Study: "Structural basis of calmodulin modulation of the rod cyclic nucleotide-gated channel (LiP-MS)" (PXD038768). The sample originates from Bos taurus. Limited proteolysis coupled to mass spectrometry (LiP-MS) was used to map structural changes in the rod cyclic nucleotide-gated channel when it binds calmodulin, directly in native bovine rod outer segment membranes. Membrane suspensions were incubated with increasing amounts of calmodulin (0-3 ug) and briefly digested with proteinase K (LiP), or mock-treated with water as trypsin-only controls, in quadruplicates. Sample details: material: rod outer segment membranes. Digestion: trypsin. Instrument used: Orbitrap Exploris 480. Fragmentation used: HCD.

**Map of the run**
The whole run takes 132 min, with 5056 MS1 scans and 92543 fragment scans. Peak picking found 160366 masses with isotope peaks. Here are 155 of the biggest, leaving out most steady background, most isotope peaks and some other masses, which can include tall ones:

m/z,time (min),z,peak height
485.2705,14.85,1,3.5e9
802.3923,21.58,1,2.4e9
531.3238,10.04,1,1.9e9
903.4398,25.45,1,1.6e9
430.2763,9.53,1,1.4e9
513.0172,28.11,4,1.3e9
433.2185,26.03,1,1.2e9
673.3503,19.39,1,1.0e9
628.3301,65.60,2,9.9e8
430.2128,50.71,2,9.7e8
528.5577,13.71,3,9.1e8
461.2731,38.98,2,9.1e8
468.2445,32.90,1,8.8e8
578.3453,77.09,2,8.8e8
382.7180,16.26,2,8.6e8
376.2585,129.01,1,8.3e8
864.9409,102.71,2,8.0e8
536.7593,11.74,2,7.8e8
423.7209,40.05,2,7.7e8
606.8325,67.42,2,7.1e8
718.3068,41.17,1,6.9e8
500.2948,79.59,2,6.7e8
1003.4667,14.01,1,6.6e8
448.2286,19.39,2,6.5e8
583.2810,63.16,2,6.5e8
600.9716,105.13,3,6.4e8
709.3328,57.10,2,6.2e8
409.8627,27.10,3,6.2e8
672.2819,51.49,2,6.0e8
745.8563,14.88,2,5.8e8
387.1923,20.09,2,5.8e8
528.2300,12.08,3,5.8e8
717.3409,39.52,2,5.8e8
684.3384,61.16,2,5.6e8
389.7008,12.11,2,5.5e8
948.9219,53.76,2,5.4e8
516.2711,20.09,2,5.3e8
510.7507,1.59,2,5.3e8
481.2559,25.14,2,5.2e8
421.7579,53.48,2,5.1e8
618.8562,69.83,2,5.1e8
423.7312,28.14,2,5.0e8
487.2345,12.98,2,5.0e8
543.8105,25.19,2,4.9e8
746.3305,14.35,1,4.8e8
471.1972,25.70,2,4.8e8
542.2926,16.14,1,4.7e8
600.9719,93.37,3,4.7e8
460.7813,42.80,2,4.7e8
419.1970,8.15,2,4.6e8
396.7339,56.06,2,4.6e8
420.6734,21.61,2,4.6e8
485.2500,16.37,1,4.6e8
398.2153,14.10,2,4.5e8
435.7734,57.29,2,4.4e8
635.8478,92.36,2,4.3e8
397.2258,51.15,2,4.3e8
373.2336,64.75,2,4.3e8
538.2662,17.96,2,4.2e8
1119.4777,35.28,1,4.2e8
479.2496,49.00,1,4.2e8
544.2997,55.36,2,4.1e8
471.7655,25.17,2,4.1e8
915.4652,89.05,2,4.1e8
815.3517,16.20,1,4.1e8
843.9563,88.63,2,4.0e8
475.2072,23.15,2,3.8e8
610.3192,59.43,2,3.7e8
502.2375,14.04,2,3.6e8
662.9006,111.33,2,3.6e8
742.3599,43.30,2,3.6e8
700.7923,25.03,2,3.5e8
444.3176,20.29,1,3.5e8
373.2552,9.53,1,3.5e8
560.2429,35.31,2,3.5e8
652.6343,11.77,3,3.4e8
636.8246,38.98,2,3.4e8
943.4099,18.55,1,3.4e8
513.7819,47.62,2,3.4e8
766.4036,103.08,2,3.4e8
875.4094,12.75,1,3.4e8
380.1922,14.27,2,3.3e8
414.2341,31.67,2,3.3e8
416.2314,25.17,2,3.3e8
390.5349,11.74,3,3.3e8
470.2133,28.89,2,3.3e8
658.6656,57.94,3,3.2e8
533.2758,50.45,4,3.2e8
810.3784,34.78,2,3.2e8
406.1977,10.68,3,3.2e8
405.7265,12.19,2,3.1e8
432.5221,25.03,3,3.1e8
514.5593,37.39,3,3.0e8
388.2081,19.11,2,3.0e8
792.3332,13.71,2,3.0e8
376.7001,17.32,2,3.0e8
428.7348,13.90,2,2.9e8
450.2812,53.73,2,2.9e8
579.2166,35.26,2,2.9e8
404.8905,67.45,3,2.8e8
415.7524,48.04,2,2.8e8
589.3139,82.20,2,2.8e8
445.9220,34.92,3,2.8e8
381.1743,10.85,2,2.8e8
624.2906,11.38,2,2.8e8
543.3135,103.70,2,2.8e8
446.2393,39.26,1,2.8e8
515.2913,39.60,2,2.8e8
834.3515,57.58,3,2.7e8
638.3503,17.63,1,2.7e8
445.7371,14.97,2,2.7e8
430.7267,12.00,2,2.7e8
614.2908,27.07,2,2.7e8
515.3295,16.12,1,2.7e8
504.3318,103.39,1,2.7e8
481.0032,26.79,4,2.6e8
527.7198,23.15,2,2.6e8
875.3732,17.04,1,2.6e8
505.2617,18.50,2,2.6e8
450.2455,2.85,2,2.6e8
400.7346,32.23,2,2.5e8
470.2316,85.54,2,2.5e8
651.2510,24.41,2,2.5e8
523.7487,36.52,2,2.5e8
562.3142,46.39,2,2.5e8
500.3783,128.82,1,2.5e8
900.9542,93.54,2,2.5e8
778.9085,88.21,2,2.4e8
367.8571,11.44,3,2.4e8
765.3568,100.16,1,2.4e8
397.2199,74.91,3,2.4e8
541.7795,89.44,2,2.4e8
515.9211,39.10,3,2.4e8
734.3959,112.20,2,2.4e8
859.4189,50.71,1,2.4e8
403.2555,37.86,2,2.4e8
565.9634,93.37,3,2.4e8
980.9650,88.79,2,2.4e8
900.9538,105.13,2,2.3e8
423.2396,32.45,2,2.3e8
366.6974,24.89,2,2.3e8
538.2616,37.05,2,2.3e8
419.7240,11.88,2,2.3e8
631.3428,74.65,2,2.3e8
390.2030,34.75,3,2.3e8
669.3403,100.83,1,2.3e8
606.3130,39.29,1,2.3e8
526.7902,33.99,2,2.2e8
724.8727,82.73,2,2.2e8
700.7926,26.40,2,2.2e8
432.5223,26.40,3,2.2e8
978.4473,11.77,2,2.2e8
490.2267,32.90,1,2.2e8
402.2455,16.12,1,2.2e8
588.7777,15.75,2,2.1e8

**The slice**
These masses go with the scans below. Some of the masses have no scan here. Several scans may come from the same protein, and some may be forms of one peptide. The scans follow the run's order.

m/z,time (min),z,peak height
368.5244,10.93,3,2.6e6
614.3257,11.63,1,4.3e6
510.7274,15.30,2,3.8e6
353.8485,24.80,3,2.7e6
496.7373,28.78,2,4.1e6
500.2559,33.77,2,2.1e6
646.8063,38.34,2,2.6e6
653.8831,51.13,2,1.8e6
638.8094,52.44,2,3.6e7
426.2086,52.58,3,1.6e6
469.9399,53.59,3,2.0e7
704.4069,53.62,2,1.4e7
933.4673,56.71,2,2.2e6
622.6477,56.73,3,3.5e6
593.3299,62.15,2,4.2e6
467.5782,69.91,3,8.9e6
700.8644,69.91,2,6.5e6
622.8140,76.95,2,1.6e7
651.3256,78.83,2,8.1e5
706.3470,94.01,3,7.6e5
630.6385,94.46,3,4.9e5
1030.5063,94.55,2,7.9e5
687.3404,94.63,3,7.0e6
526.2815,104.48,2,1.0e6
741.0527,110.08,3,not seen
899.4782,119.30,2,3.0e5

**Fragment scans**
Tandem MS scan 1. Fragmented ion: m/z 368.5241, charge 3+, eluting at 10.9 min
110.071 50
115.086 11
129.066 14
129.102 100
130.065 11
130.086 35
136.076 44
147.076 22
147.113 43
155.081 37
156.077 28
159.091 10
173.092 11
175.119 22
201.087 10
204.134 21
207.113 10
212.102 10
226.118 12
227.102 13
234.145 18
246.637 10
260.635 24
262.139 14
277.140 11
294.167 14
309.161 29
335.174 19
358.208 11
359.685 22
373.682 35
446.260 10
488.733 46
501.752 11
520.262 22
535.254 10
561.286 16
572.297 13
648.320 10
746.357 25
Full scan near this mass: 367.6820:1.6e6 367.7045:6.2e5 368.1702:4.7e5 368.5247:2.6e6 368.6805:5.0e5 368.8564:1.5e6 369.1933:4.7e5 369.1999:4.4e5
Possible peptides:
* HRPEPEPNK (98%)
Interpreted peaks: 110.071 -> imm. H | 129.102 -> y1-H2O | 130.086 -> y1-NH3 | 147.113 -> y1 | 260.635 -> b4^2+ | 277.140 -> b2-NH3 | 294.167 -> b2 | 309.161 -> b5^2+ | 358.208 -> y3 | 373.682 -> b6^2+ | 520.262 -> b4 | 746.357 -> b6

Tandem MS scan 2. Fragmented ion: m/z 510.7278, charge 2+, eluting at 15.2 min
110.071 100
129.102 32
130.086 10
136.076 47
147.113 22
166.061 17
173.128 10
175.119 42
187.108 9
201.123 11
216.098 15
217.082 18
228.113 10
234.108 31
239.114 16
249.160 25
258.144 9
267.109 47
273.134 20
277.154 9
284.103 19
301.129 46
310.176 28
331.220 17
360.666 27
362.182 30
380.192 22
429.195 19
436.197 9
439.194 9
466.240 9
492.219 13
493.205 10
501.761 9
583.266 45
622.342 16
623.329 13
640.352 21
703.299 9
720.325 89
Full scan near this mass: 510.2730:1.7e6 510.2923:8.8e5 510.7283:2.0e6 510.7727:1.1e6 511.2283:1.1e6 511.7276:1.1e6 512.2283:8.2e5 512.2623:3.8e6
Possible peptides:
* YHHFC(cam)TR (99%)
Interpreted peaks: 110.071 -> imm. H | 136.076 -> imm. Y | 175.119 -> y1 | 273.134 -> a2 | 301.129 -> b2 | 360.666 -> y5^2+ | 429.195 -> y6^2+ | 436.197 -> y3 | 583.266 -> y4 | 703.299 -> y5-NH3 | 720.325 -> y5

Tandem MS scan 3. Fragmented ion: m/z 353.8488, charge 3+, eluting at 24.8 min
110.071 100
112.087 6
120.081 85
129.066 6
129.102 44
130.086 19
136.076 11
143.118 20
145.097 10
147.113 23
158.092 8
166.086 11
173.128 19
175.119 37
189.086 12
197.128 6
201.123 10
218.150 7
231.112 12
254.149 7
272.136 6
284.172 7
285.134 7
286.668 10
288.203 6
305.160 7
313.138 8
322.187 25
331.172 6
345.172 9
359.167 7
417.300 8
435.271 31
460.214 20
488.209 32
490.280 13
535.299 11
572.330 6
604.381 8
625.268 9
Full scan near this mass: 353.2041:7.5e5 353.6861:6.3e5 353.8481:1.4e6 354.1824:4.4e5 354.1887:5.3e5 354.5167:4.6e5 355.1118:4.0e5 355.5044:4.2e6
Possible peptides:
* RDSEHIFR (99%)
Interpreted peaks: 110.071 -> imm. H | 112.087 -> imm. R-NH3 | 120.081 -> imm. F | 158.092 -> y1-NH3 | 175.119 -> y1 | 272.136 -> b2 | 286.668 -> y4^2+ | 305.160 -> y2-NH3 | 313.138 -> b5^2+ | 322.187 -> y2 | 331.172 -> a3 | 359.167 -> b3 | 435.271 -> y3 | 460.214 -> a4 | 488.209 -> b4 | 572.330 -> y4 | 625.268 -> b5

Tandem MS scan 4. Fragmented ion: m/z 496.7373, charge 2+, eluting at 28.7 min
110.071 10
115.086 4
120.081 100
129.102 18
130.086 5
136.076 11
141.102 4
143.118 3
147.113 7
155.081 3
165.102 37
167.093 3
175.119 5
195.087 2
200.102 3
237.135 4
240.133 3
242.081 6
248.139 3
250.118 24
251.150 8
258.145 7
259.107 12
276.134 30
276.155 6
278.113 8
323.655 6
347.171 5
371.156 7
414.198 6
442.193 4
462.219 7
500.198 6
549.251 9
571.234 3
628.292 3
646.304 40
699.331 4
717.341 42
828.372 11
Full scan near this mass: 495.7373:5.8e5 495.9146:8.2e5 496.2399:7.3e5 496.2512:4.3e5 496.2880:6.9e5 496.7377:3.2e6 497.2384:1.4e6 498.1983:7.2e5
Possible peptides:
* FQAPSGEEK (99%)
Interpreted peaks: 120.081 -> imm. F | 129.102 -> y1-H2O | 130.086 -> y1-NH3 | 147.113 -> y1 | 200.102 -> internal QA | 248.139 -> a2 | 258.145 -> y2-H2O | 259.107 -> b2-NH3 | 276.134 -> b2 | 276.155 -> y2 | 323.655 -> y6^2+ | 347.171 -> b3 | 371.156 -> internal PSGE | 414.198 -> y8-H2O^2+ | 462.219 -> y4 | 500.198 -> internal PSGEE | 549.251 -> y5 | 628.292 -> y6-H2O | 646.304 -> y6 | 699.331 -> y7-H2O | 717.341 -> y7 | 828.372 -> y8-NH3

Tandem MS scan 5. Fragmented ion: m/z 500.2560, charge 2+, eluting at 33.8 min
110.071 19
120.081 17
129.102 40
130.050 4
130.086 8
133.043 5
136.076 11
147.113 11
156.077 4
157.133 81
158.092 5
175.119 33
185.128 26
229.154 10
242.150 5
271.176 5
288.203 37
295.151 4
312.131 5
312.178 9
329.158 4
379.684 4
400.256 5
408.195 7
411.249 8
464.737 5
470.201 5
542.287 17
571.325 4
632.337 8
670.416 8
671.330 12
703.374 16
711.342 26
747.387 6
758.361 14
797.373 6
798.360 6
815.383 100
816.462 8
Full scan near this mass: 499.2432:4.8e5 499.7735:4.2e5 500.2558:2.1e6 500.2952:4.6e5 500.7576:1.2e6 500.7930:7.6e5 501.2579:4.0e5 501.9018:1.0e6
Possible peptides:
* ALGSEMVHR (99%)
Interpreted peaks: 110.071 -> imm. H | 157.133 -> a2 | 158.092 -> y1-NH3 | 175.119 -> y1 | 185.128 -> b2 | 242.150 -> b3 | 295.151 -> y2-NH3 | 312.178 -> y2 | 379.684 -> y6^2+ | 408.195 -> y7^2+ | 411.249 -> y3 | 464.737 -> y8^2+ | 542.287 -> y4 | 671.330 -> y5 | 758.361 -> y6 | 797.373 -> y7-H2O | 798.360 -> y7-NH3 | 815.383 -> y7

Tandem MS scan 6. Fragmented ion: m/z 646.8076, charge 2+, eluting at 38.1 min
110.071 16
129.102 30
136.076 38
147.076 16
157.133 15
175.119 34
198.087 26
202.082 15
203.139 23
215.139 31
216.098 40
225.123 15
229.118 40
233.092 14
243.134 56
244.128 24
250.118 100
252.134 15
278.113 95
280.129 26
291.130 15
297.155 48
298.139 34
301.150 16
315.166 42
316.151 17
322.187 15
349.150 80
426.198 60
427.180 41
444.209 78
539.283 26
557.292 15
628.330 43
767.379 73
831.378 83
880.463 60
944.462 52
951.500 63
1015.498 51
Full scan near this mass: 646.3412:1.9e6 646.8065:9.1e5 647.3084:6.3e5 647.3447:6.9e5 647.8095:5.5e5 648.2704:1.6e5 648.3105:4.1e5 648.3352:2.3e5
Possible peptides:
* NYALGSEM(ox)VHR (65%)
Interpreted peaks: 110.071 -> imm. H | 136.076 -> imm. Y | 175.119 -> y1 | 250.118 -> a2 | 278.113 -> b2 | 349.150 -> b3 | 767.379 -> y7-CH4SO | 831.378 -> y7 | 880.463 -> y8-CH4SO | 944.462 -> y8 | 951.500 -> y9-CH4SO | 1015.498 -> y9

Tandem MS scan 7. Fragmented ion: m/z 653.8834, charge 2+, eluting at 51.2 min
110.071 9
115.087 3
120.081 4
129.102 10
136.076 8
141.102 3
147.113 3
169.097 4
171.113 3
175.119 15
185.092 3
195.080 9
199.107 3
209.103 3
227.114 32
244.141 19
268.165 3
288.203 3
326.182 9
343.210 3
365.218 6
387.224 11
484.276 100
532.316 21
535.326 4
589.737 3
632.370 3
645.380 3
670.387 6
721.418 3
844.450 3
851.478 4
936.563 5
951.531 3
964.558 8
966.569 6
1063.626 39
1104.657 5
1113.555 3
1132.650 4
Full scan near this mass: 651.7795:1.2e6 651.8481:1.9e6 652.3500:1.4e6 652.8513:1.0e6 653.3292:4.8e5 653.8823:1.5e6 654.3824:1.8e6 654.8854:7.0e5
Possible peptides:
* SRPPVNTVLPAR (99%)
Interpreted peaks: 141.102 -> internal PA-CO | 169.097 -> internal PA | 175.119 -> y1 | 227.114 -> b2-NH3 | 244.141 -> b2 | 326.182 -> b6^2+ | 343.210 -> y3 | 532.316 -> y10^2+ | 851.478 -> b8 | 936.563 -> a9 | 964.558 -> b9 | 966.569 -> y9 | 1063.626 -> y10 | 1104.657 -> a11 | 1132.650 -> b11

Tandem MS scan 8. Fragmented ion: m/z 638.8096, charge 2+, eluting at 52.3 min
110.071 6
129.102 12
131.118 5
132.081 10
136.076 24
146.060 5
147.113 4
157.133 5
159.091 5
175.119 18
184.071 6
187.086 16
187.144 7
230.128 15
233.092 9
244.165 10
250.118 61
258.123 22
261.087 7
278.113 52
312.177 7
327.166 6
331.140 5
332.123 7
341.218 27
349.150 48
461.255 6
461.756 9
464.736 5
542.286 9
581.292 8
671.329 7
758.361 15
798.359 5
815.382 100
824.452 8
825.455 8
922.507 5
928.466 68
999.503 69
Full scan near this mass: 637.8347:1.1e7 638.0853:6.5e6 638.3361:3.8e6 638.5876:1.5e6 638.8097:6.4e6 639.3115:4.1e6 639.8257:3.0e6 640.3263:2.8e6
Relative to scan 5, the neutral mass is about 277.11 Da heavier. Recurring here: that scan's y1, y2, y4, y5, y6, y7 and y8^2+.
Possible peptides:
* NYALGSEMVHR (99%)
Interpreted peaks: 110.071 -> imm. H | 136.076 -> imm. Y | 175.119 -> y1 | 250.118 -> a2 | 261.087 -> b2-NH3 | 278.113 -> b2 | 312.177 -> y2 | 327.166 -> y5-H2O^2+ | 331.140 -> b3-H2O | 332.123 -> b3-NH3 | 349.150 -> b3 | 464.736 -> y8^2+ | 542.286 -> y4 | 671.329 -> y5 | 758.361 -> y6 | 798.359 -> y7-NH3 | 815.382 -> y7 | 928.466 -> y8 | 999.503 -> y9

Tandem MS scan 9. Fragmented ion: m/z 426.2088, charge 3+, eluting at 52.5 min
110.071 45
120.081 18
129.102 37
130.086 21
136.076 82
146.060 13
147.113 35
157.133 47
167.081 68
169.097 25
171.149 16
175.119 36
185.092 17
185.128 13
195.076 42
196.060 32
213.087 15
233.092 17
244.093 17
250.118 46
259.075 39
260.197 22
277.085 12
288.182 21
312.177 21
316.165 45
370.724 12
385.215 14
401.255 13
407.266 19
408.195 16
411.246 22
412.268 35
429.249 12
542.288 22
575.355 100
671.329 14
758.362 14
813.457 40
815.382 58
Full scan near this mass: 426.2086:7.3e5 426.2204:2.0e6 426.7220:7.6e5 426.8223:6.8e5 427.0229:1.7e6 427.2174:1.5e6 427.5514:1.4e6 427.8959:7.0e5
Same neutral mass as scan 8, in a different charge state and at about the same time. Recurring here: that scan's y1, y2, y4, y5, y6 and y7.
Possible peptides:
* NYALGSEMVHR (99%)
Interpreted peaks: 110.071 -> imm. H | 136.076 -> imm. Y | 175.119 -> y1 | 250.118 -> a2 | 312.177 -> y2 | 408.195 -> y7^2+ | 411.246 -> y3 | 542.288 -> y4 | 671.329 -> y5 | 758.362 -> y6 | 815.382 -> y7

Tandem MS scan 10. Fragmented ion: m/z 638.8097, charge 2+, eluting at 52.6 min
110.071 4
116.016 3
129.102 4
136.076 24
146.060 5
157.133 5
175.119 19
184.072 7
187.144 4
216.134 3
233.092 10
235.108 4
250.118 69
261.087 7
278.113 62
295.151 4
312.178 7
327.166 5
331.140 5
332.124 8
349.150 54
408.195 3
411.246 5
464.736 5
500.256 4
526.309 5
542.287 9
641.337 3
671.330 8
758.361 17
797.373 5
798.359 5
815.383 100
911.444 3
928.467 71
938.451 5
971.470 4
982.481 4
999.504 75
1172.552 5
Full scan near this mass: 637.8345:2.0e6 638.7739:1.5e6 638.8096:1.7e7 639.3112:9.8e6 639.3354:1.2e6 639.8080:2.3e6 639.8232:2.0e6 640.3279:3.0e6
Same precursor as scan 8 and at about the same time. The peaks in common include scan 8's y2, y4, y5, y6, y7, y8, y8^2+ and y9.
Possible peptides:
* NYALGSEMVHR (99%)
Interpreted peaks: 110.071 -> imm. H | 136.076 -> imm. Y | 175.119 -> y1 | 235.108 -> internal YA | 250.118 -> a2 | 261.087 -> b2-NH3 | 278.113 -> b2 | 295.151 -> y2-NH3 | 312.178 -> y2 | 327.166 -> y5-H2O^2+ | 331.140 -> b3-H2O | 332.124 -> b3-NH3 | 349.150 -> b3 | 408.195 -> y7^2+ | 411.246 -> y3 | 464.736 -> y8^2+ | 500.256 -> y9^2+ | 542.287 -> y4 | 671.330 -> y5 | 758.361 -> y6 | 797.373 -> y7-H2O | 798.359 -> y7-NH3 | 815.383 -> y7 | 911.444 -> y8-NH3 | 928.467 -> y8 | 982.481 -> y9-NH3 | 999.504 -> y9

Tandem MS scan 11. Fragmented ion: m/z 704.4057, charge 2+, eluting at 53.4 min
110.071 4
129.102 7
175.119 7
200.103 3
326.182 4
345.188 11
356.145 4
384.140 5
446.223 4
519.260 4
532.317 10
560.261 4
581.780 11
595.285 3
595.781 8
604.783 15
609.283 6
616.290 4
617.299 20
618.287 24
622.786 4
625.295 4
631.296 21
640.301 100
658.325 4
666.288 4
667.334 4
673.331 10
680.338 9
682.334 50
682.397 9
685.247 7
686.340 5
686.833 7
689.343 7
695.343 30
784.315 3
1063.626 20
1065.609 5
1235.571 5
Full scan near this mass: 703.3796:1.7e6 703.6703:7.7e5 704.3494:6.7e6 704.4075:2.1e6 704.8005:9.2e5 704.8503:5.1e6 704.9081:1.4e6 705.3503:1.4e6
Against scan 7, the neutral mass is about 101.04 Da heavier. Shared peaks include scan 7's y1, y10 and y10^2+. Shifted by that mass: that scan's b2 to 345.188 (b3 here), b9 to 1065.609 (b10 here).
Possible peptides:
* TSRPPVNTVLPAR (90%)
Interpreted peaks: 175.119 -> y1 | 326.182 -> y3-NH3 | 345.188 -> b3 | 532.317 -> y10^2+ | 1063.626 -> y10 | 1065.609 -> b10

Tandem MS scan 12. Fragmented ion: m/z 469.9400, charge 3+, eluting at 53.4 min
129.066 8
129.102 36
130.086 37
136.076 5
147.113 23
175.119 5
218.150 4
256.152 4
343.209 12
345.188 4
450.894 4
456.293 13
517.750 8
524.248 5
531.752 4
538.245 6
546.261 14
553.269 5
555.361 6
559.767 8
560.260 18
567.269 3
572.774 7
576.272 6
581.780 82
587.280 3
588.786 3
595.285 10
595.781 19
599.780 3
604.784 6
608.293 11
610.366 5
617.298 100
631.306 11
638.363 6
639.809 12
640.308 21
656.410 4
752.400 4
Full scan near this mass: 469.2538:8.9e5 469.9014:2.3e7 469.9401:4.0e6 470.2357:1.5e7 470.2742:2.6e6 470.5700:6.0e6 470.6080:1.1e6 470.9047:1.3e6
Relative to scan 7, the neutral mass is about 101.05 Da heavier. Recurring here: scan 7's y1 and y3. Moved by the same mass: scan 7's b2 to 345.188 (b3 here).
Possible peptides:
* TSRPPVNTVLPAR (90%)
Interpreted peaks: 175.119 -> y1 | 343.209 -> y3 | 345.188 -> b3 | 456.293 -> y4 | 555.361 -> y5 | 610.366 -> y11^2+ | 638.363 -> b6 | 656.410 -> y6 | 752.400 -> b7

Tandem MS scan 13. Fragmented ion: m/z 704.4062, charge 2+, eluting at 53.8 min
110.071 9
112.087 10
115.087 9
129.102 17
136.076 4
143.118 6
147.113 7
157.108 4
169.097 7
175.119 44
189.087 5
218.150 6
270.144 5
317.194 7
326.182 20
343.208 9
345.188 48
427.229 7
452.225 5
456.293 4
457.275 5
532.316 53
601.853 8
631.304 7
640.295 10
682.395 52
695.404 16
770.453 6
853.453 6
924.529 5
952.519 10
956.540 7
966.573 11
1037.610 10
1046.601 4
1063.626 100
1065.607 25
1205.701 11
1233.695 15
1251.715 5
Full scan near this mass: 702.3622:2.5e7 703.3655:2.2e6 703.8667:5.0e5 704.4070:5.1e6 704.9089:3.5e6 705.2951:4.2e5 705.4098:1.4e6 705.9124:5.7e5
Same neutral mass as scan 12, in a different charge state and at about the same time. Shared peaks include scan 12's b3, y1, y3 and y4.
Possible peptides:
* TSRPPVNTVLPAR (99%)
Interpreted peaks: 112.087 -> imm. R-NH3 | 157.108 -> y1-H2O | 169.097 -> internal PA | 175.119 -> y1 | 189.087 -> b2 | 317.194 -> a3 | 326.182 -> y3-NH3 | 343.208 -> y3 | 345.188 -> b3 | 427.229 -> b8^2+ | 456.293 -> y4 | 532.316 -> y10^2+ | 601.853 -> y11-NH3^2+ | 695.404 -> precursor-H2O^2+ | 770.453 -> y7 | 853.453 -> b8 | 924.529 -> a9 | 952.519 -> b9 | 966.573 -> y9 | 1037.610 -> a10 | 1046.601 -> y10-NH3 | 1063.626 -> y10 | 1065.607 -> b10 | 1205.701 -> a12 | 1233.695 -> b12

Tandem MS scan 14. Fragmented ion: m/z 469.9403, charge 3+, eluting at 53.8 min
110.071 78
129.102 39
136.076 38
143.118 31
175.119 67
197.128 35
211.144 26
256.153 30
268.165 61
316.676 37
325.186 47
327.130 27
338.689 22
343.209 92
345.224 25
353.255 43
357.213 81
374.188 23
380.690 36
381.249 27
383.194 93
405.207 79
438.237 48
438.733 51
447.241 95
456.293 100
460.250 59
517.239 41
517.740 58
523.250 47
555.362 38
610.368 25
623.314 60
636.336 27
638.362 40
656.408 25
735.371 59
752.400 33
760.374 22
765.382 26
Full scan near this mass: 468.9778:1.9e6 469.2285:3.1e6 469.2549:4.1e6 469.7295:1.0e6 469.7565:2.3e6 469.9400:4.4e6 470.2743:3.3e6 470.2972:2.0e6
The same precursor as scan 12 and at about the same time. Shared peaks include that scan's b6, b7, y1, y3, y4, y5, y6 and y11^2+.
Possible peptides:
* TSRPPVNTVLPAR (99%)
Interpreted peaks: 175.119 -> y1 | 343.209 -> y3 | 381.249 -> internal VLPA | 456.293 -> y4 | 555.362 -> y5 | 610.368 -> y11^2+ | 638.362 -> b6 | 656.408 -> y6 | 735.371 -> b7-NH3 | 752.400 -> b7

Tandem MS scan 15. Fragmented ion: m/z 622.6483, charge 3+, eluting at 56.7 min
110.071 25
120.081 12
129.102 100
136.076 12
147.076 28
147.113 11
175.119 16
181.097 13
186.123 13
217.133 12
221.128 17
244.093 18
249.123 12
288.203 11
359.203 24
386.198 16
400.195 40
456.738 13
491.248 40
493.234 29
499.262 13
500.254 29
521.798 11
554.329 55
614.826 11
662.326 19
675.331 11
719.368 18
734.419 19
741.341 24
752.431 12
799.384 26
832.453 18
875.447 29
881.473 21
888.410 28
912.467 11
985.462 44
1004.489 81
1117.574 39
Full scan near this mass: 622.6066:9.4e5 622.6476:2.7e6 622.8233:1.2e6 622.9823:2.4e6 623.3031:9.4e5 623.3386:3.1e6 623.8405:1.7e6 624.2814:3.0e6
Possible peptides:
* KPVSAAPTEPFDNTTYK (90%)
Interpreted peaks: 120.081 -> imm. F | 129.102 -> y1-H2O | 136.076 -> imm. Y | 147.076 -> y2-NH3^2+ | 147.113 -> y1 | 493.234 -> y8^2+ | 554.329 -> b6 | 734.419 -> b8-H2O | 741.341 -> y6 | 752.431 -> b8 | 881.473 -> b9 | 888.410 -> y7 | 985.462 -> y8

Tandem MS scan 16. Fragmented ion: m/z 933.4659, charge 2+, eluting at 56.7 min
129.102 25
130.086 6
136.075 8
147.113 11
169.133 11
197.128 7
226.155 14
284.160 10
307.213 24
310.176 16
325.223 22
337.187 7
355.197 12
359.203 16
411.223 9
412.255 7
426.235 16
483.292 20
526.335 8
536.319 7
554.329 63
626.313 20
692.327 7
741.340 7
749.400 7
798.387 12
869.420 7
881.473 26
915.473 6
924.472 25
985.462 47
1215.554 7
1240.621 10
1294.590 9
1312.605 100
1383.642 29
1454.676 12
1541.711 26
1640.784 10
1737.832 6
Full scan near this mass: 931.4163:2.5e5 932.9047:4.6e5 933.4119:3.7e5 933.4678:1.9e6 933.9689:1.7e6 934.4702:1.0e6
Same neutral mass as scan 15, in a different charge state and at about the same time. Shared peaks include that scan's b6, b9, y1, y6 and y8.
Possible peptides:
* KPVSAAPTEPFDNTTYK (99%)
Interpreted peaks: 129.102 -> y1-H2O | 130.086 -> y1-NH3 | 136.075 -> imm. Y | 147.113 -> y1 | 169.133 -> internal PV-CO | 197.128 -> internal PV | 226.155 -> b2 | 284.160 -> internal PVS | 307.213 -> b3-H2O | 310.176 -> y2 | 325.223 -> b3 | 355.197 -> internal PVSA | 411.223 -> y3 | 412.255 -> b4 | 426.235 -> internal PVSAA | 483.292 -> b5 | 526.335 -> a6 | 536.319 -> b6-H2O | 554.329 -> b6 | 626.313 -> y5 | 692.327 -> y12^2+ | 741.340 -> y6 | 869.420 -> y16^2+ | 881.473 -> b9 | 985.462 -> y8 | 1215.554 -> y10 | 1240.621 -> b12 | 1294.590 -> y11-H2O | 1312.605 -> y11 | 1383.642 -> y12 | 1454.676 -> y13 | 1541.711 -> y14 | 1640.784 -> y15 | 1737.832 -> y16

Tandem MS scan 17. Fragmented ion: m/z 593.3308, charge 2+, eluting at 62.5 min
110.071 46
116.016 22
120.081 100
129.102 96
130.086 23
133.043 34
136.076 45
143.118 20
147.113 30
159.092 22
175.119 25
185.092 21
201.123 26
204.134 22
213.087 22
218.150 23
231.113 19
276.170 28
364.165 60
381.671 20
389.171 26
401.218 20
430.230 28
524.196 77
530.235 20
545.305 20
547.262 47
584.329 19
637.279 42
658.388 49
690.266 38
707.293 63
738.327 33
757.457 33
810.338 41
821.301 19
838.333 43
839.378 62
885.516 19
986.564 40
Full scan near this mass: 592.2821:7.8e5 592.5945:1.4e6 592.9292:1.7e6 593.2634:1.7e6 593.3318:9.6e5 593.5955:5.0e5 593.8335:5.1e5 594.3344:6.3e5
Possible peptides:
* QATQVLQEIR (90%)
Interpreted peaks: 175.119 -> y1 | 545.305 -> y4 | 584.329 -> precursor-H2O^2+ | 658.388 -> y5 | 757.457 -> y6 | 885.516 -> y7 | 986.564 -> y8

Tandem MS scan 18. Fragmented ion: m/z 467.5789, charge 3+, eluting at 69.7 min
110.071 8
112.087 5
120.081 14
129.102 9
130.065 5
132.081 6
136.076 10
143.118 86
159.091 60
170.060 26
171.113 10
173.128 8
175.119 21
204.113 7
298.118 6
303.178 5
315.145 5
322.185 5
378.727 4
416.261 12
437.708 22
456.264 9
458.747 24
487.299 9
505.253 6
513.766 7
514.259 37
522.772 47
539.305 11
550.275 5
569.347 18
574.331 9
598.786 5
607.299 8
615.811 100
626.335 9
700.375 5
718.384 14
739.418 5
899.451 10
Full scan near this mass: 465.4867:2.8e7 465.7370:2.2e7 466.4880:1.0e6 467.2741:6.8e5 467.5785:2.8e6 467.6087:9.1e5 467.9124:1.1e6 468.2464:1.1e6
Possible peptides:
* GIWQC(cam)LSPQRR (99%)
Interpreted peaks: 112.087 -> imm. R-NH3 | 143.118 -> a2 | 159.091 -> imm. W | 171.113 -> b2 | 175.119 -> y1 | 315.145 -> internal WQ | 322.185 -> y5^2+ | 378.727 -> y6^2+ | 458.747 -> y7^2+ | 513.766 -> y8-H2O^2+ | 514.259 -> y8-NH3^2+ | 522.772 -> y8^2+ | 539.305 -> y4-NH3 | 607.299 -> y9-NH3^2+ | 615.811 -> y9^2+ | 626.335 -> y5-NH3 | 739.418 -> y6-NH3 | 899.451 -> y7-NH3

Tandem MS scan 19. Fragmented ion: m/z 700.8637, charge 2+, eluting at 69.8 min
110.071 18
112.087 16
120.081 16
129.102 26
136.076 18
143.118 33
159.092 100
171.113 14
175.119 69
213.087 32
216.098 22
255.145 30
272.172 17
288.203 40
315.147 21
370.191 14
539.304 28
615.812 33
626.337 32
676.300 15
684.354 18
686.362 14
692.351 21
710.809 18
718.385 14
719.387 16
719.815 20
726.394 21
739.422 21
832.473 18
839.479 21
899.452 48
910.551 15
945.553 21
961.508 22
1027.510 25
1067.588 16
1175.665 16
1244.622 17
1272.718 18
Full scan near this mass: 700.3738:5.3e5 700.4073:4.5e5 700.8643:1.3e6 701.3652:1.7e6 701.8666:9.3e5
The same neutral mass as scan 18, in a different charge state and at about the same time. Shared peaks include that scan's b2, y1 and y9^2+.
Possible peptides:
* GIWQC(cam)LSPQRR (60%)
Interpreted peaks: 112.087 -> imm. R-NH3 | 143.118 -> a2 | 159.092 -> imm. W | 171.113 -> b2 | 175.119 -> y1 | 315.147 -> internal WQ | 539.304 -> y4-NH3 | 615.812 -> y9^2+ | 626.337 -> y5-NH3 | 692.351 -> precursor-NH3^2+ | 739.422 -> y6-NH3 | 899.452 -> y7-NH3 | 1027.510 -> y8-NH3

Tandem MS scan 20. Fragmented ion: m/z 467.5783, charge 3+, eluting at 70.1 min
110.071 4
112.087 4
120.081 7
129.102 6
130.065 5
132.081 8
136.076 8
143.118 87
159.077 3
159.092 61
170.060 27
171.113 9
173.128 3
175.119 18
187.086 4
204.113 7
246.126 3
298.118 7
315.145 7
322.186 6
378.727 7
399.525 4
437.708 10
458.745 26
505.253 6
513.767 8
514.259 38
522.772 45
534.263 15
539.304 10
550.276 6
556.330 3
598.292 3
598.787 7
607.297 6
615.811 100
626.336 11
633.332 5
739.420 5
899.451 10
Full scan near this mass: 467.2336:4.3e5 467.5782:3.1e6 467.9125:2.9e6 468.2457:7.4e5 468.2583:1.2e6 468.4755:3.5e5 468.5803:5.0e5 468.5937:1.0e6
Same precursor as scan 18 and at about the same time. Recurring here: that scan's b2, y1, y5^2+, y6^2+, y7^2+, y8^2+ and y9^2+.
Possible peptides:
* GIWQC(cam)LSPQRR (99%)
Interpreted peaks: 112.087 -> imm. R-NH3 | 143.118 -> a2 | 159.092 -> imm. W | 171.113 -> b2 | 175.119 -> y1 | 315.145 -> internal WQ | 322.186 -> y5^2+ | 378.727 -> y6^2+ | 458.745 -> y7^2+ | 513.767 -> y8-H2O^2+ | 514.259 -> y8-NH3^2+ | 522.772 -> y8^2+ | 539.304 -> y4-NH3 | 556.330 -> y4 | 607.297 -> y9-NH3^2+ | 615.811 -> y9^2+ | 626.336 -> y5-NH3 | 739.420 -> y6-NH3 | 899.451 -> y7-NH3

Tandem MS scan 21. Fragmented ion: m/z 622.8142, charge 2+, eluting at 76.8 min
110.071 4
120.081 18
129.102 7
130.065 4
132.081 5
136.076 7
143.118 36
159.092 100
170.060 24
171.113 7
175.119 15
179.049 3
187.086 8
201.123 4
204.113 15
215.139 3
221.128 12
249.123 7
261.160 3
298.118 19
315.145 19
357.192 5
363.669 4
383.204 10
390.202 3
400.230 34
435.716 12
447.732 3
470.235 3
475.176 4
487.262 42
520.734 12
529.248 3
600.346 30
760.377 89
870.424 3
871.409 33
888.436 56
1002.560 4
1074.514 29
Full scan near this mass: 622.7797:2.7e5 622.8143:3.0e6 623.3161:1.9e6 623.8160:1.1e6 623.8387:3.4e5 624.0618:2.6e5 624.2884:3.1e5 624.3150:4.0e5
Against scan 20, this peptide measures about 156.10 Da lighter. The peaks in common include that scan's b2 and y1. Moved by the same mass: that scan's y4 to 400.230 (y3 here).
Possible peptides:
* GIWQC(cam)LSPQR (99%)
Interpreted peaks: 143.118 -> a2 | 159.092 -> imm. W | 171.113 -> b2 | 175.119 -> y1 | 201.123 -> internal LS | 315.145 -> internal WQ | 357.192 -> b3 | 383.204 -> y3-NH3 | 400.230 -> y3 | 435.716 -> y7-H2O^2+ | 470.235 -> y4-NH3 | 475.176 -> internal WQC(cam) | 487.262 -> y4 | 529.248 -> y8-NH3^2+ | 600.346 -> y5 | 760.377 -> y6 | 870.424 -> y7-H2O | 871.409 -> y7-NH3 | 888.436 -> y7 | 1074.514 -> y8

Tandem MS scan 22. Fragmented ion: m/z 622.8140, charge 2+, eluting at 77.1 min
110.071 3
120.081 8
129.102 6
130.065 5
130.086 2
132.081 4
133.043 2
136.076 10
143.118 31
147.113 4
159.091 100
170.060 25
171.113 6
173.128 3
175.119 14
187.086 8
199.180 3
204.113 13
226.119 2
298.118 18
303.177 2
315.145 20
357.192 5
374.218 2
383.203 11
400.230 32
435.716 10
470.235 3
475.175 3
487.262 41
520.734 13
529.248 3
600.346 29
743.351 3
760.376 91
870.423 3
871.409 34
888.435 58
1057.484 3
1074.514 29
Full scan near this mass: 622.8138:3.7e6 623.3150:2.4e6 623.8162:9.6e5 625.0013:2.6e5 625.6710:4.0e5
Same precursor as scan 21 and at about the same time. The peaks in common include that scan's b3, y1, y3, y4, y5, y6, y7 and y8.
Possible peptides:
* GIWQC(cam)LSPQR (99%)
Interpreted peaks: 133.043 -> imm. C(cam) | 143.118 -> a2 | 159.091 -> imm. W | 171.113 -> b2 | 175.119 -> y1 | 226.119 -> internal PQ | 303.177 -> y2 | 315.145 -> internal WQ | 357.192 -> b3 | 383.203 -> y3-NH3 | 400.230 -> y3 | 435.716 -> y7-H2O^2+ | 470.235 -> y4-NH3 | 475.175 -> internal WQC(cam) | 487.262 -> y4 | 529.248 -> y8-NH3^2+ | 600.346 -> y5 | 743.351 -> y6-NH3 | 760.376 -> y6 | 870.423 -> y7-H2O | 871.409 -> y7-NH3 | 888.435 -> y7 | 1057.484 -> y8-NH3 | 1074.514 -> y8

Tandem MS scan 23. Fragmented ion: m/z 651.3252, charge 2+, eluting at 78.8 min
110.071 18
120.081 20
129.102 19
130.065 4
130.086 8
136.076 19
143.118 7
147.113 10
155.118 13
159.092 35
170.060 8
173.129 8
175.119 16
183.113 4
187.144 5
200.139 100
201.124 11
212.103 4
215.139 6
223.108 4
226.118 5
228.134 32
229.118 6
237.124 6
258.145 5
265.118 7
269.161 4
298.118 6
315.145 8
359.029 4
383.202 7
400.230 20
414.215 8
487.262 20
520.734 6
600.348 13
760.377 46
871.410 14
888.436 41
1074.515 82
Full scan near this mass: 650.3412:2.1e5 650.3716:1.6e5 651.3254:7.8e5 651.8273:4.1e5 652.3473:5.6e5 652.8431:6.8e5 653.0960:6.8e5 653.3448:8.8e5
Relative to scan 21, this peptide measures about 57.02 Da heavier. Shared peaks include scan 21's y1, y3, y4, y5, y6, y7 and y8. Moved by the same mass: that scan's b2 to 228.134, b3 to 414.215.
Possible peptides:
* (cam)-GIWQC(cam)LSPQR (70%)
Interpreted peaks: 159.092 -> imm. W | 173.129 -> internal LS-CO | 175.119 -> y1 | 183.113 -> internal LS-H2O | 200.139 -> a2 | 201.124 -> internal LS | 226.118 -> internal PQ | 228.134 -> b2 | 315.145 -> internal WQ | 383.202 -> y3-NH3 | 400.230 -> y3 | 414.215 -> b3 | 487.262 -> y4 | 600.348 -> y5 | 760.377 -> y6 | 871.410 -> y7-NH3 | 888.436 -> y7 | 1074.515 -> y8

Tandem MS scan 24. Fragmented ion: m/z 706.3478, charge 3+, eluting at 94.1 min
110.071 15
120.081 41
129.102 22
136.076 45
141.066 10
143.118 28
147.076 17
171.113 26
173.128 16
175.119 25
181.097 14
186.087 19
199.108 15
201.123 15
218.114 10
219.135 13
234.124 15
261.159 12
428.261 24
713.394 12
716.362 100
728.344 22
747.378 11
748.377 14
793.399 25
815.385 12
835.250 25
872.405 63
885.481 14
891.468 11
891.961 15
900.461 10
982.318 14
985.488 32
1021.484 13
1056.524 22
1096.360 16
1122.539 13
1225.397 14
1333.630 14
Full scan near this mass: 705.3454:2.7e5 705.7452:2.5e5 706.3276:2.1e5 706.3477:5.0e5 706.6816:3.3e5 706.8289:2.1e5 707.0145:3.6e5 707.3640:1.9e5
Possible peptides:
* AVPTVNAMNYALGSEMVH(cam)R (30%)
Interpreted peaks: 110.071 -> imm. H | 136.076 -> imm. Y | 143.118 -> a2 | 171.113 -> b2 | 175.119 -> y1 | 728.344 -> y5 | 815.385 -> y6 | 872.405 -> y7 | 985.488 -> y8 | 1056.524 -> y9 | 1333.630 -> y11

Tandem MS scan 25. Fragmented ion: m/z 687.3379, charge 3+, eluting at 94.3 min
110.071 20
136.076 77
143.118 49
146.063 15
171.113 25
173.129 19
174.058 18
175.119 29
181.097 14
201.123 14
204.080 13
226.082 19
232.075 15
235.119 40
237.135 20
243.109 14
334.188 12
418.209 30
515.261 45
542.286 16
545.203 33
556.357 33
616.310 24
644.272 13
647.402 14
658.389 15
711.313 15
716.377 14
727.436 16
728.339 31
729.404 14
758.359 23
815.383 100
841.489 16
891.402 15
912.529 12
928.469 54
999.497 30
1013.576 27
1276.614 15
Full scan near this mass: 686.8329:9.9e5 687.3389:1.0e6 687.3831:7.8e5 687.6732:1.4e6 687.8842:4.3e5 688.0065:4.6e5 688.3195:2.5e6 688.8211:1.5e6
Compared with scan 10, the neutral mass is about 783.39 Da heavier. The peaks in common include scan 10's y1, y4, y6, y7, y8 and y9.
Possible peptides:
* AVPTVNAMNYALGSEMVHR (90%)
Interpreted peaks: 110.071 -> imm. H | 136.076 -> imm. Y | 143.118 -> a2 | 171.113 -> b2 | 173.129 -> internal TV-CO | 175.119 -> y1 | 201.123 -> internal TV | 237.135 -> internal VH | 542.286 -> y4 | 758.359 -> y6 | 815.383 -> y7 | 928.469 -> y8 | 999.497 -> y9 | 1276.614 -> y11

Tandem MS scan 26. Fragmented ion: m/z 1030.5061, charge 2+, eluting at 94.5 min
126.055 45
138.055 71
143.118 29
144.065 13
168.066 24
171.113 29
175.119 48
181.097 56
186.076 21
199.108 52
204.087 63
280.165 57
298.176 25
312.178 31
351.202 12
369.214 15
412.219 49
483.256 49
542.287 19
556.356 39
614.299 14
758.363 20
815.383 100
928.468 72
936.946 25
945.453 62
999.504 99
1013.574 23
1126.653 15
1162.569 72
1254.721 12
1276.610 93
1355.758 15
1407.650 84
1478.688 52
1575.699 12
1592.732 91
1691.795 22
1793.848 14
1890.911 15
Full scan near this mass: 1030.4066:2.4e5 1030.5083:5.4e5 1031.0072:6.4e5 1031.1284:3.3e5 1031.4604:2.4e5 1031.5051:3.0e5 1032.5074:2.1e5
Same neutral mass as scan 25, in a different charge state and at about the same time. The peaks in common include that scan's b2, y1, y4, y6, y7, y8, y9 and y11.
Possible peptides:
* AVPTVNAMNYALGSEMVHR (99%)
Interpreted peaks: 143.118 -> a2 | 171.113 -> b2 | 175.119 -> y1 | 181.097 -> internal PT-H2O | 199.108 -> internal PT | 280.165 -> internal VPT-H2O | 298.176 -> internal VPT | 312.178 -> y2 | 351.202 -> b4-H2O | 369.214 -> b4 | 412.219 -> internal PTVN | 483.256 -> internal PTVNA | 542.287 -> y4 | 614.299 -> internal PTVNAM | 758.363 -> y6 | 815.383 -> y7 | 928.468 -> y8 | 936.946 -> y17-NH3^2+ | 945.453 -> y17^2+ | 999.504 -> y9 | 1162.569 -> y10 | 1276.610 -> y11 | 1407.650 -> y12 | 1478.688 -> y13 | 1575.699 -> y14-NH3 | 1592.732 -> y14 | 1691.795 -> y15

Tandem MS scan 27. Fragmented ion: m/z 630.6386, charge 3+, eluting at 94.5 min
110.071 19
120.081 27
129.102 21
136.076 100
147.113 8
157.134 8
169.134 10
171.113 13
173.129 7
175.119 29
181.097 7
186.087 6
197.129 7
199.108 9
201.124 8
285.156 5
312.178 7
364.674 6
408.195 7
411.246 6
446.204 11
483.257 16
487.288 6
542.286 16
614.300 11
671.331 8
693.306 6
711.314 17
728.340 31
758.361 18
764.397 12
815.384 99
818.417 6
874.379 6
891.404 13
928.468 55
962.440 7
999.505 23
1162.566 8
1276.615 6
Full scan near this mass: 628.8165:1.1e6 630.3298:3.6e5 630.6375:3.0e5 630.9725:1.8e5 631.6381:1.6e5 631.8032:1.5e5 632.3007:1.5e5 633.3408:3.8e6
Against scan 25, this peptide measures about 170.10 Da lighter. Recurring here: scan 25's y1, y4, y6, y7, y8, y9 and y11.
Possible peptides:
* PTVNAMNYALGSEMVHR (99%)
Interpreted peaks: 110.071 -> imm. H | 136.076 -> imm. Y | 171.113 -> a2 | 173.129 -> internal TV-CO | 175.119 -> y1 | 181.097 -> b2-H2O | 186.087 -> internal NA | 199.108 -> b2 | 201.124 -> internal TV | 285.156 -> internal VNA | 312.178 -> y2 | 408.195 -> y7^2+ | 411.246 -> y3 | 483.257 -> b5 | 542.286 -> y4 | 614.300 -> b6 | 671.331 -> y5 | 711.314 -> b7-NH3 | 728.340 -> b7 | 758.361 -> y6 | 815.384 -> y7 | 874.379 -> b8-NH3 | 891.404 -> b8 | 928.468 -> y8 | 962.440 -> b9 | 999.505 -> y9 | 1162.566 -> y10 | 1276.615 -> y11

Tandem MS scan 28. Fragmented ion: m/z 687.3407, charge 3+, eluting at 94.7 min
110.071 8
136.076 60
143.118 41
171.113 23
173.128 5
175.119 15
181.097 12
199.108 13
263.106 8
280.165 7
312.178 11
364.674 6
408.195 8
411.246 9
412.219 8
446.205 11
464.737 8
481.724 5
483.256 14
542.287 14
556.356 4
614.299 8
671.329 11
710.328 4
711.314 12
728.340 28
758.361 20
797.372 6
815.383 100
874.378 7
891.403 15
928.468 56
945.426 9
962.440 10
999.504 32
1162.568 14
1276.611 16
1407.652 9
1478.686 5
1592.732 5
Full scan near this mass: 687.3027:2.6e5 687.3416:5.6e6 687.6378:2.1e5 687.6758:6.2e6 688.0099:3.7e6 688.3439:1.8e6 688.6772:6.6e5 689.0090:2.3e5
Same neutral mass as scan 26, at another charge and at about the same time. Shared peaks include that scan's y7, y8, y9, y10, y11, y12, y13 and y14.
Possible peptides:
* AVPTVNAMNYALGSEMVHR (99%)
Interpreted peaks: 110.071 -> imm. H | 136.076 -> imm. Y | 143.118 -> a2 | 171.113 -> b2 | 175.119 -> y1 | 181.097 -> internal PT-H2O | 199.108 -> internal PT | 312.178 -> y2 | 408.195 -> y7^2+ | 411.246 -> y3 | 412.219 -> internal PTVN | 464.737 -> y8^2+ | 483.256 -> internal PTVNA | 542.287 -> y4 | 614.299 -> internal PTVNAM | 671.329 -> y5 | 758.361 -> y6 | 797.372 -> y7-H2O | 815.383 -> y7 | 928.468 -> y8 | 999.504 -> y9 | 1162.568 -> y10 | 1276.611 -> y11 | 1407.652 -> y12 | 1478.686 -> y13 | 1592.732 -> y14

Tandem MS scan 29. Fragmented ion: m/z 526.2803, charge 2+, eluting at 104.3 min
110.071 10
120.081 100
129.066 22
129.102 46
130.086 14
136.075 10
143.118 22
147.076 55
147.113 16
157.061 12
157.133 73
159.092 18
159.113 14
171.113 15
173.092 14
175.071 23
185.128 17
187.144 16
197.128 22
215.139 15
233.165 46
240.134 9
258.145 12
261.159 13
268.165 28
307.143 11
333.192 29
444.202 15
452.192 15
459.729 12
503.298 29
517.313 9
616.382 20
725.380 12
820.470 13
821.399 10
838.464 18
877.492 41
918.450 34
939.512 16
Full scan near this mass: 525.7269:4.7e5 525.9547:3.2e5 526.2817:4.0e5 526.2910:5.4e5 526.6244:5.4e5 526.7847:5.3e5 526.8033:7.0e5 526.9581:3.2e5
Possible peptides:
* SSGGFLGLWK (99%)
Interpreted peaks: 120.081 -> imm. F | 129.102 -> y1-H2O | 130.086 -> y1-NH3 | 147.076 -> a2 | 147.113 -> y1 | 157.061 -> b2-H2O | 159.092 -> imm. W | 175.071 -> b2 | 333.192 -> y2 | 503.298 -> y4 | 616.382 -> y5 | 820.470 -> y7 | 877.492 -> y8

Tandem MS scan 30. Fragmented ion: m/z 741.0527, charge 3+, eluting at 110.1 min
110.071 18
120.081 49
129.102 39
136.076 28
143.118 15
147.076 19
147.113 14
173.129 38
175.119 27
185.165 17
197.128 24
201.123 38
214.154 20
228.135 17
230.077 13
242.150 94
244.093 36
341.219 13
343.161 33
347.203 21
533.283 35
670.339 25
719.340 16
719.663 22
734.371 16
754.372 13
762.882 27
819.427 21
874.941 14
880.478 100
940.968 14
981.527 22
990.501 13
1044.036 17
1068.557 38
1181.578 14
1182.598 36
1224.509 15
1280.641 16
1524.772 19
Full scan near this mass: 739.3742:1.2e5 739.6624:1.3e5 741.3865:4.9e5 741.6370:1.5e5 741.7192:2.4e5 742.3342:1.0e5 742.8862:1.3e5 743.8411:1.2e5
Possible peptides:
* GAIVDQLGGDLNSTPLHWATR (99%)
Interpreted peaks: 110.071 -> imm. H | 175.119 -> y1 | 214.154 -> a3 | 228.135 -> internal LN | 230.077 -> internal GGD | 242.150 -> b3 | 244.093 -> internal DQ | 341.219 -> b4 | 343.161 -> internal VDQ | 347.203 -> y3 | 533.283 -> y4 | 670.339 -> y5 | 734.371 -> y13^2+ | 754.372 -> y14-NH3^2+ | 762.882 -> y14^2+ | 819.427 -> y15^2+ | 874.941 -> y16-NH3^2+ | 880.478 -> y7 | 940.968 -> y17^2+ | 981.527 -> y8 | 990.501 -> y18^2+ | 1068.557 -> y9 | 1182.598 -> y10

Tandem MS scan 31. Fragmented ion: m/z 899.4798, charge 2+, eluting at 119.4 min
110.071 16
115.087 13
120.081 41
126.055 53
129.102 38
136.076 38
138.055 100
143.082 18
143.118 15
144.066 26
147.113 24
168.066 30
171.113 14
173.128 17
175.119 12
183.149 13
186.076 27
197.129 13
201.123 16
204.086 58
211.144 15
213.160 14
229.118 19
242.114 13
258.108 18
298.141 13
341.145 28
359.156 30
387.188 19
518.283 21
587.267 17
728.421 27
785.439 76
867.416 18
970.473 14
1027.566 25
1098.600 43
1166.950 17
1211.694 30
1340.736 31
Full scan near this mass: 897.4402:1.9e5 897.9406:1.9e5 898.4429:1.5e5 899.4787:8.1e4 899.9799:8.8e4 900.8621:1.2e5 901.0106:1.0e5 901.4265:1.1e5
Possible peptides:
* AADTVELAELGPLLEEK (99%)
Interpreted peaks: 115.087 -> a2 | 129.102 -> y1-H2O | 143.082 -> b2 | 147.113 -> y1 | 258.108 -> b3 | 341.145 -> b4-H2O | 359.156 -> b4 | 387.188 -> y3-H2O | 518.283 -> y4 | 587.267 -> b6 | 728.421 -> y6 | 785.439 -> y7 | 1027.566 -> y9 | 1098.600 -> y10 | 1211.694 -> y11 | 1340.736 -> y12

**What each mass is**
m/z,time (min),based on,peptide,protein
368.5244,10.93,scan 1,HRPEPEPNK,PRKCQ
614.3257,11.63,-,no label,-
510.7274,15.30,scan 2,YHHFC(cam)TR,RGR
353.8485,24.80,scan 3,RDSEHIFR,PRKCQ
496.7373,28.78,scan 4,FQAPSGEEK,PLEKHO2
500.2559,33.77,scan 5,ALGSEMVHR,RGR
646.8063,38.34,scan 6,NYALGSEM(ox)VHR (uncertain),"RGR, if the peptide is right"
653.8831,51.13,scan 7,SRPPVNTVLPAR,RGR
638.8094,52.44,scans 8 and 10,NYALGSEMVHR,RGR
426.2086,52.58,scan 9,NYALGSEMVHR,RGR
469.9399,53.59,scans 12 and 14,TSRPPVNTVLPAR,RGR
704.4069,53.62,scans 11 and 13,TSRPPVNTVLPAR,RGR
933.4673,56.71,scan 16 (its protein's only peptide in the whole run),KPVSAAPTEPFDNTTYK,NDUFV3 (rests on one peptide)
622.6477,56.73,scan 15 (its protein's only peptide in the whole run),KPVSAAPTEPFDNTTYK,NDUFV3 (rests on one peptide)
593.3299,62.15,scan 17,QATQVLQEIR,PLEKHO2
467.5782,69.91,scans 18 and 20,GIWQC(cam)LSPQRR,RGR
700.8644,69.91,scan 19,GIWQC(cam)LSPQRR (uncertain),"RGR, if the peptide is right"
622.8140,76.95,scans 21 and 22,GIWQC(cam)LSPQR,RGR
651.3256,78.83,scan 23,(cam)-GIWQC(cam)LSPQR (uncertain),"RGR, if the peptide is right"
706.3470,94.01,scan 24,AVPTVNAMNYALGSEMVH(cam)R (only a guess),"RGR, if the peptide is right"
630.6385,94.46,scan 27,PTVNAMNYALGSEMVHR,RGR
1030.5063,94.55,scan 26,AVPTVNAMNYALGSEMVHR,RGR
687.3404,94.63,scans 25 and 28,AVPTVNAMNYALGSEMVHR,RGR
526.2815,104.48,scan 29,SSGGFLGLWK,PLEKHO2
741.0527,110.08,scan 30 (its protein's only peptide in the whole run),GAIVDQLGGDLNSTPLHWATR,ZDHHC17 (rests on one peptide)
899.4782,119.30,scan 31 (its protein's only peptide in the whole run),AADTVELAELGPLLEEK,ADIPOR1 (rests on one peptide)

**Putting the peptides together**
- Scans 1 and 3: 2 peptides of Protein kinase C (PRKCQ, A0AAA9SST1). These scans cover residues 323-330 and 376-384 of its 724 residues.
- Scans 2, 5, 7, 8, 9, 10, 11, 12, 13, 14, 18, 20, 21, 22, 25, 26, 27 and 28: 9 peptides of RPE-retinal G protein-coupled receptor (RGR, P47803). These scans cover residues 114-120, 206-218 and 256-285 of its 291 residues. Scans 6, 19, 23 and 24 may belong here too.
- Scans 4, 17 and 29: 3 peptides of Pleckstrin homology domain-containing family O member 2 (PLEKHO2, Q32LQ1). These scans cover residues 28-37, 99-107 and 462-471 of its 499 residues.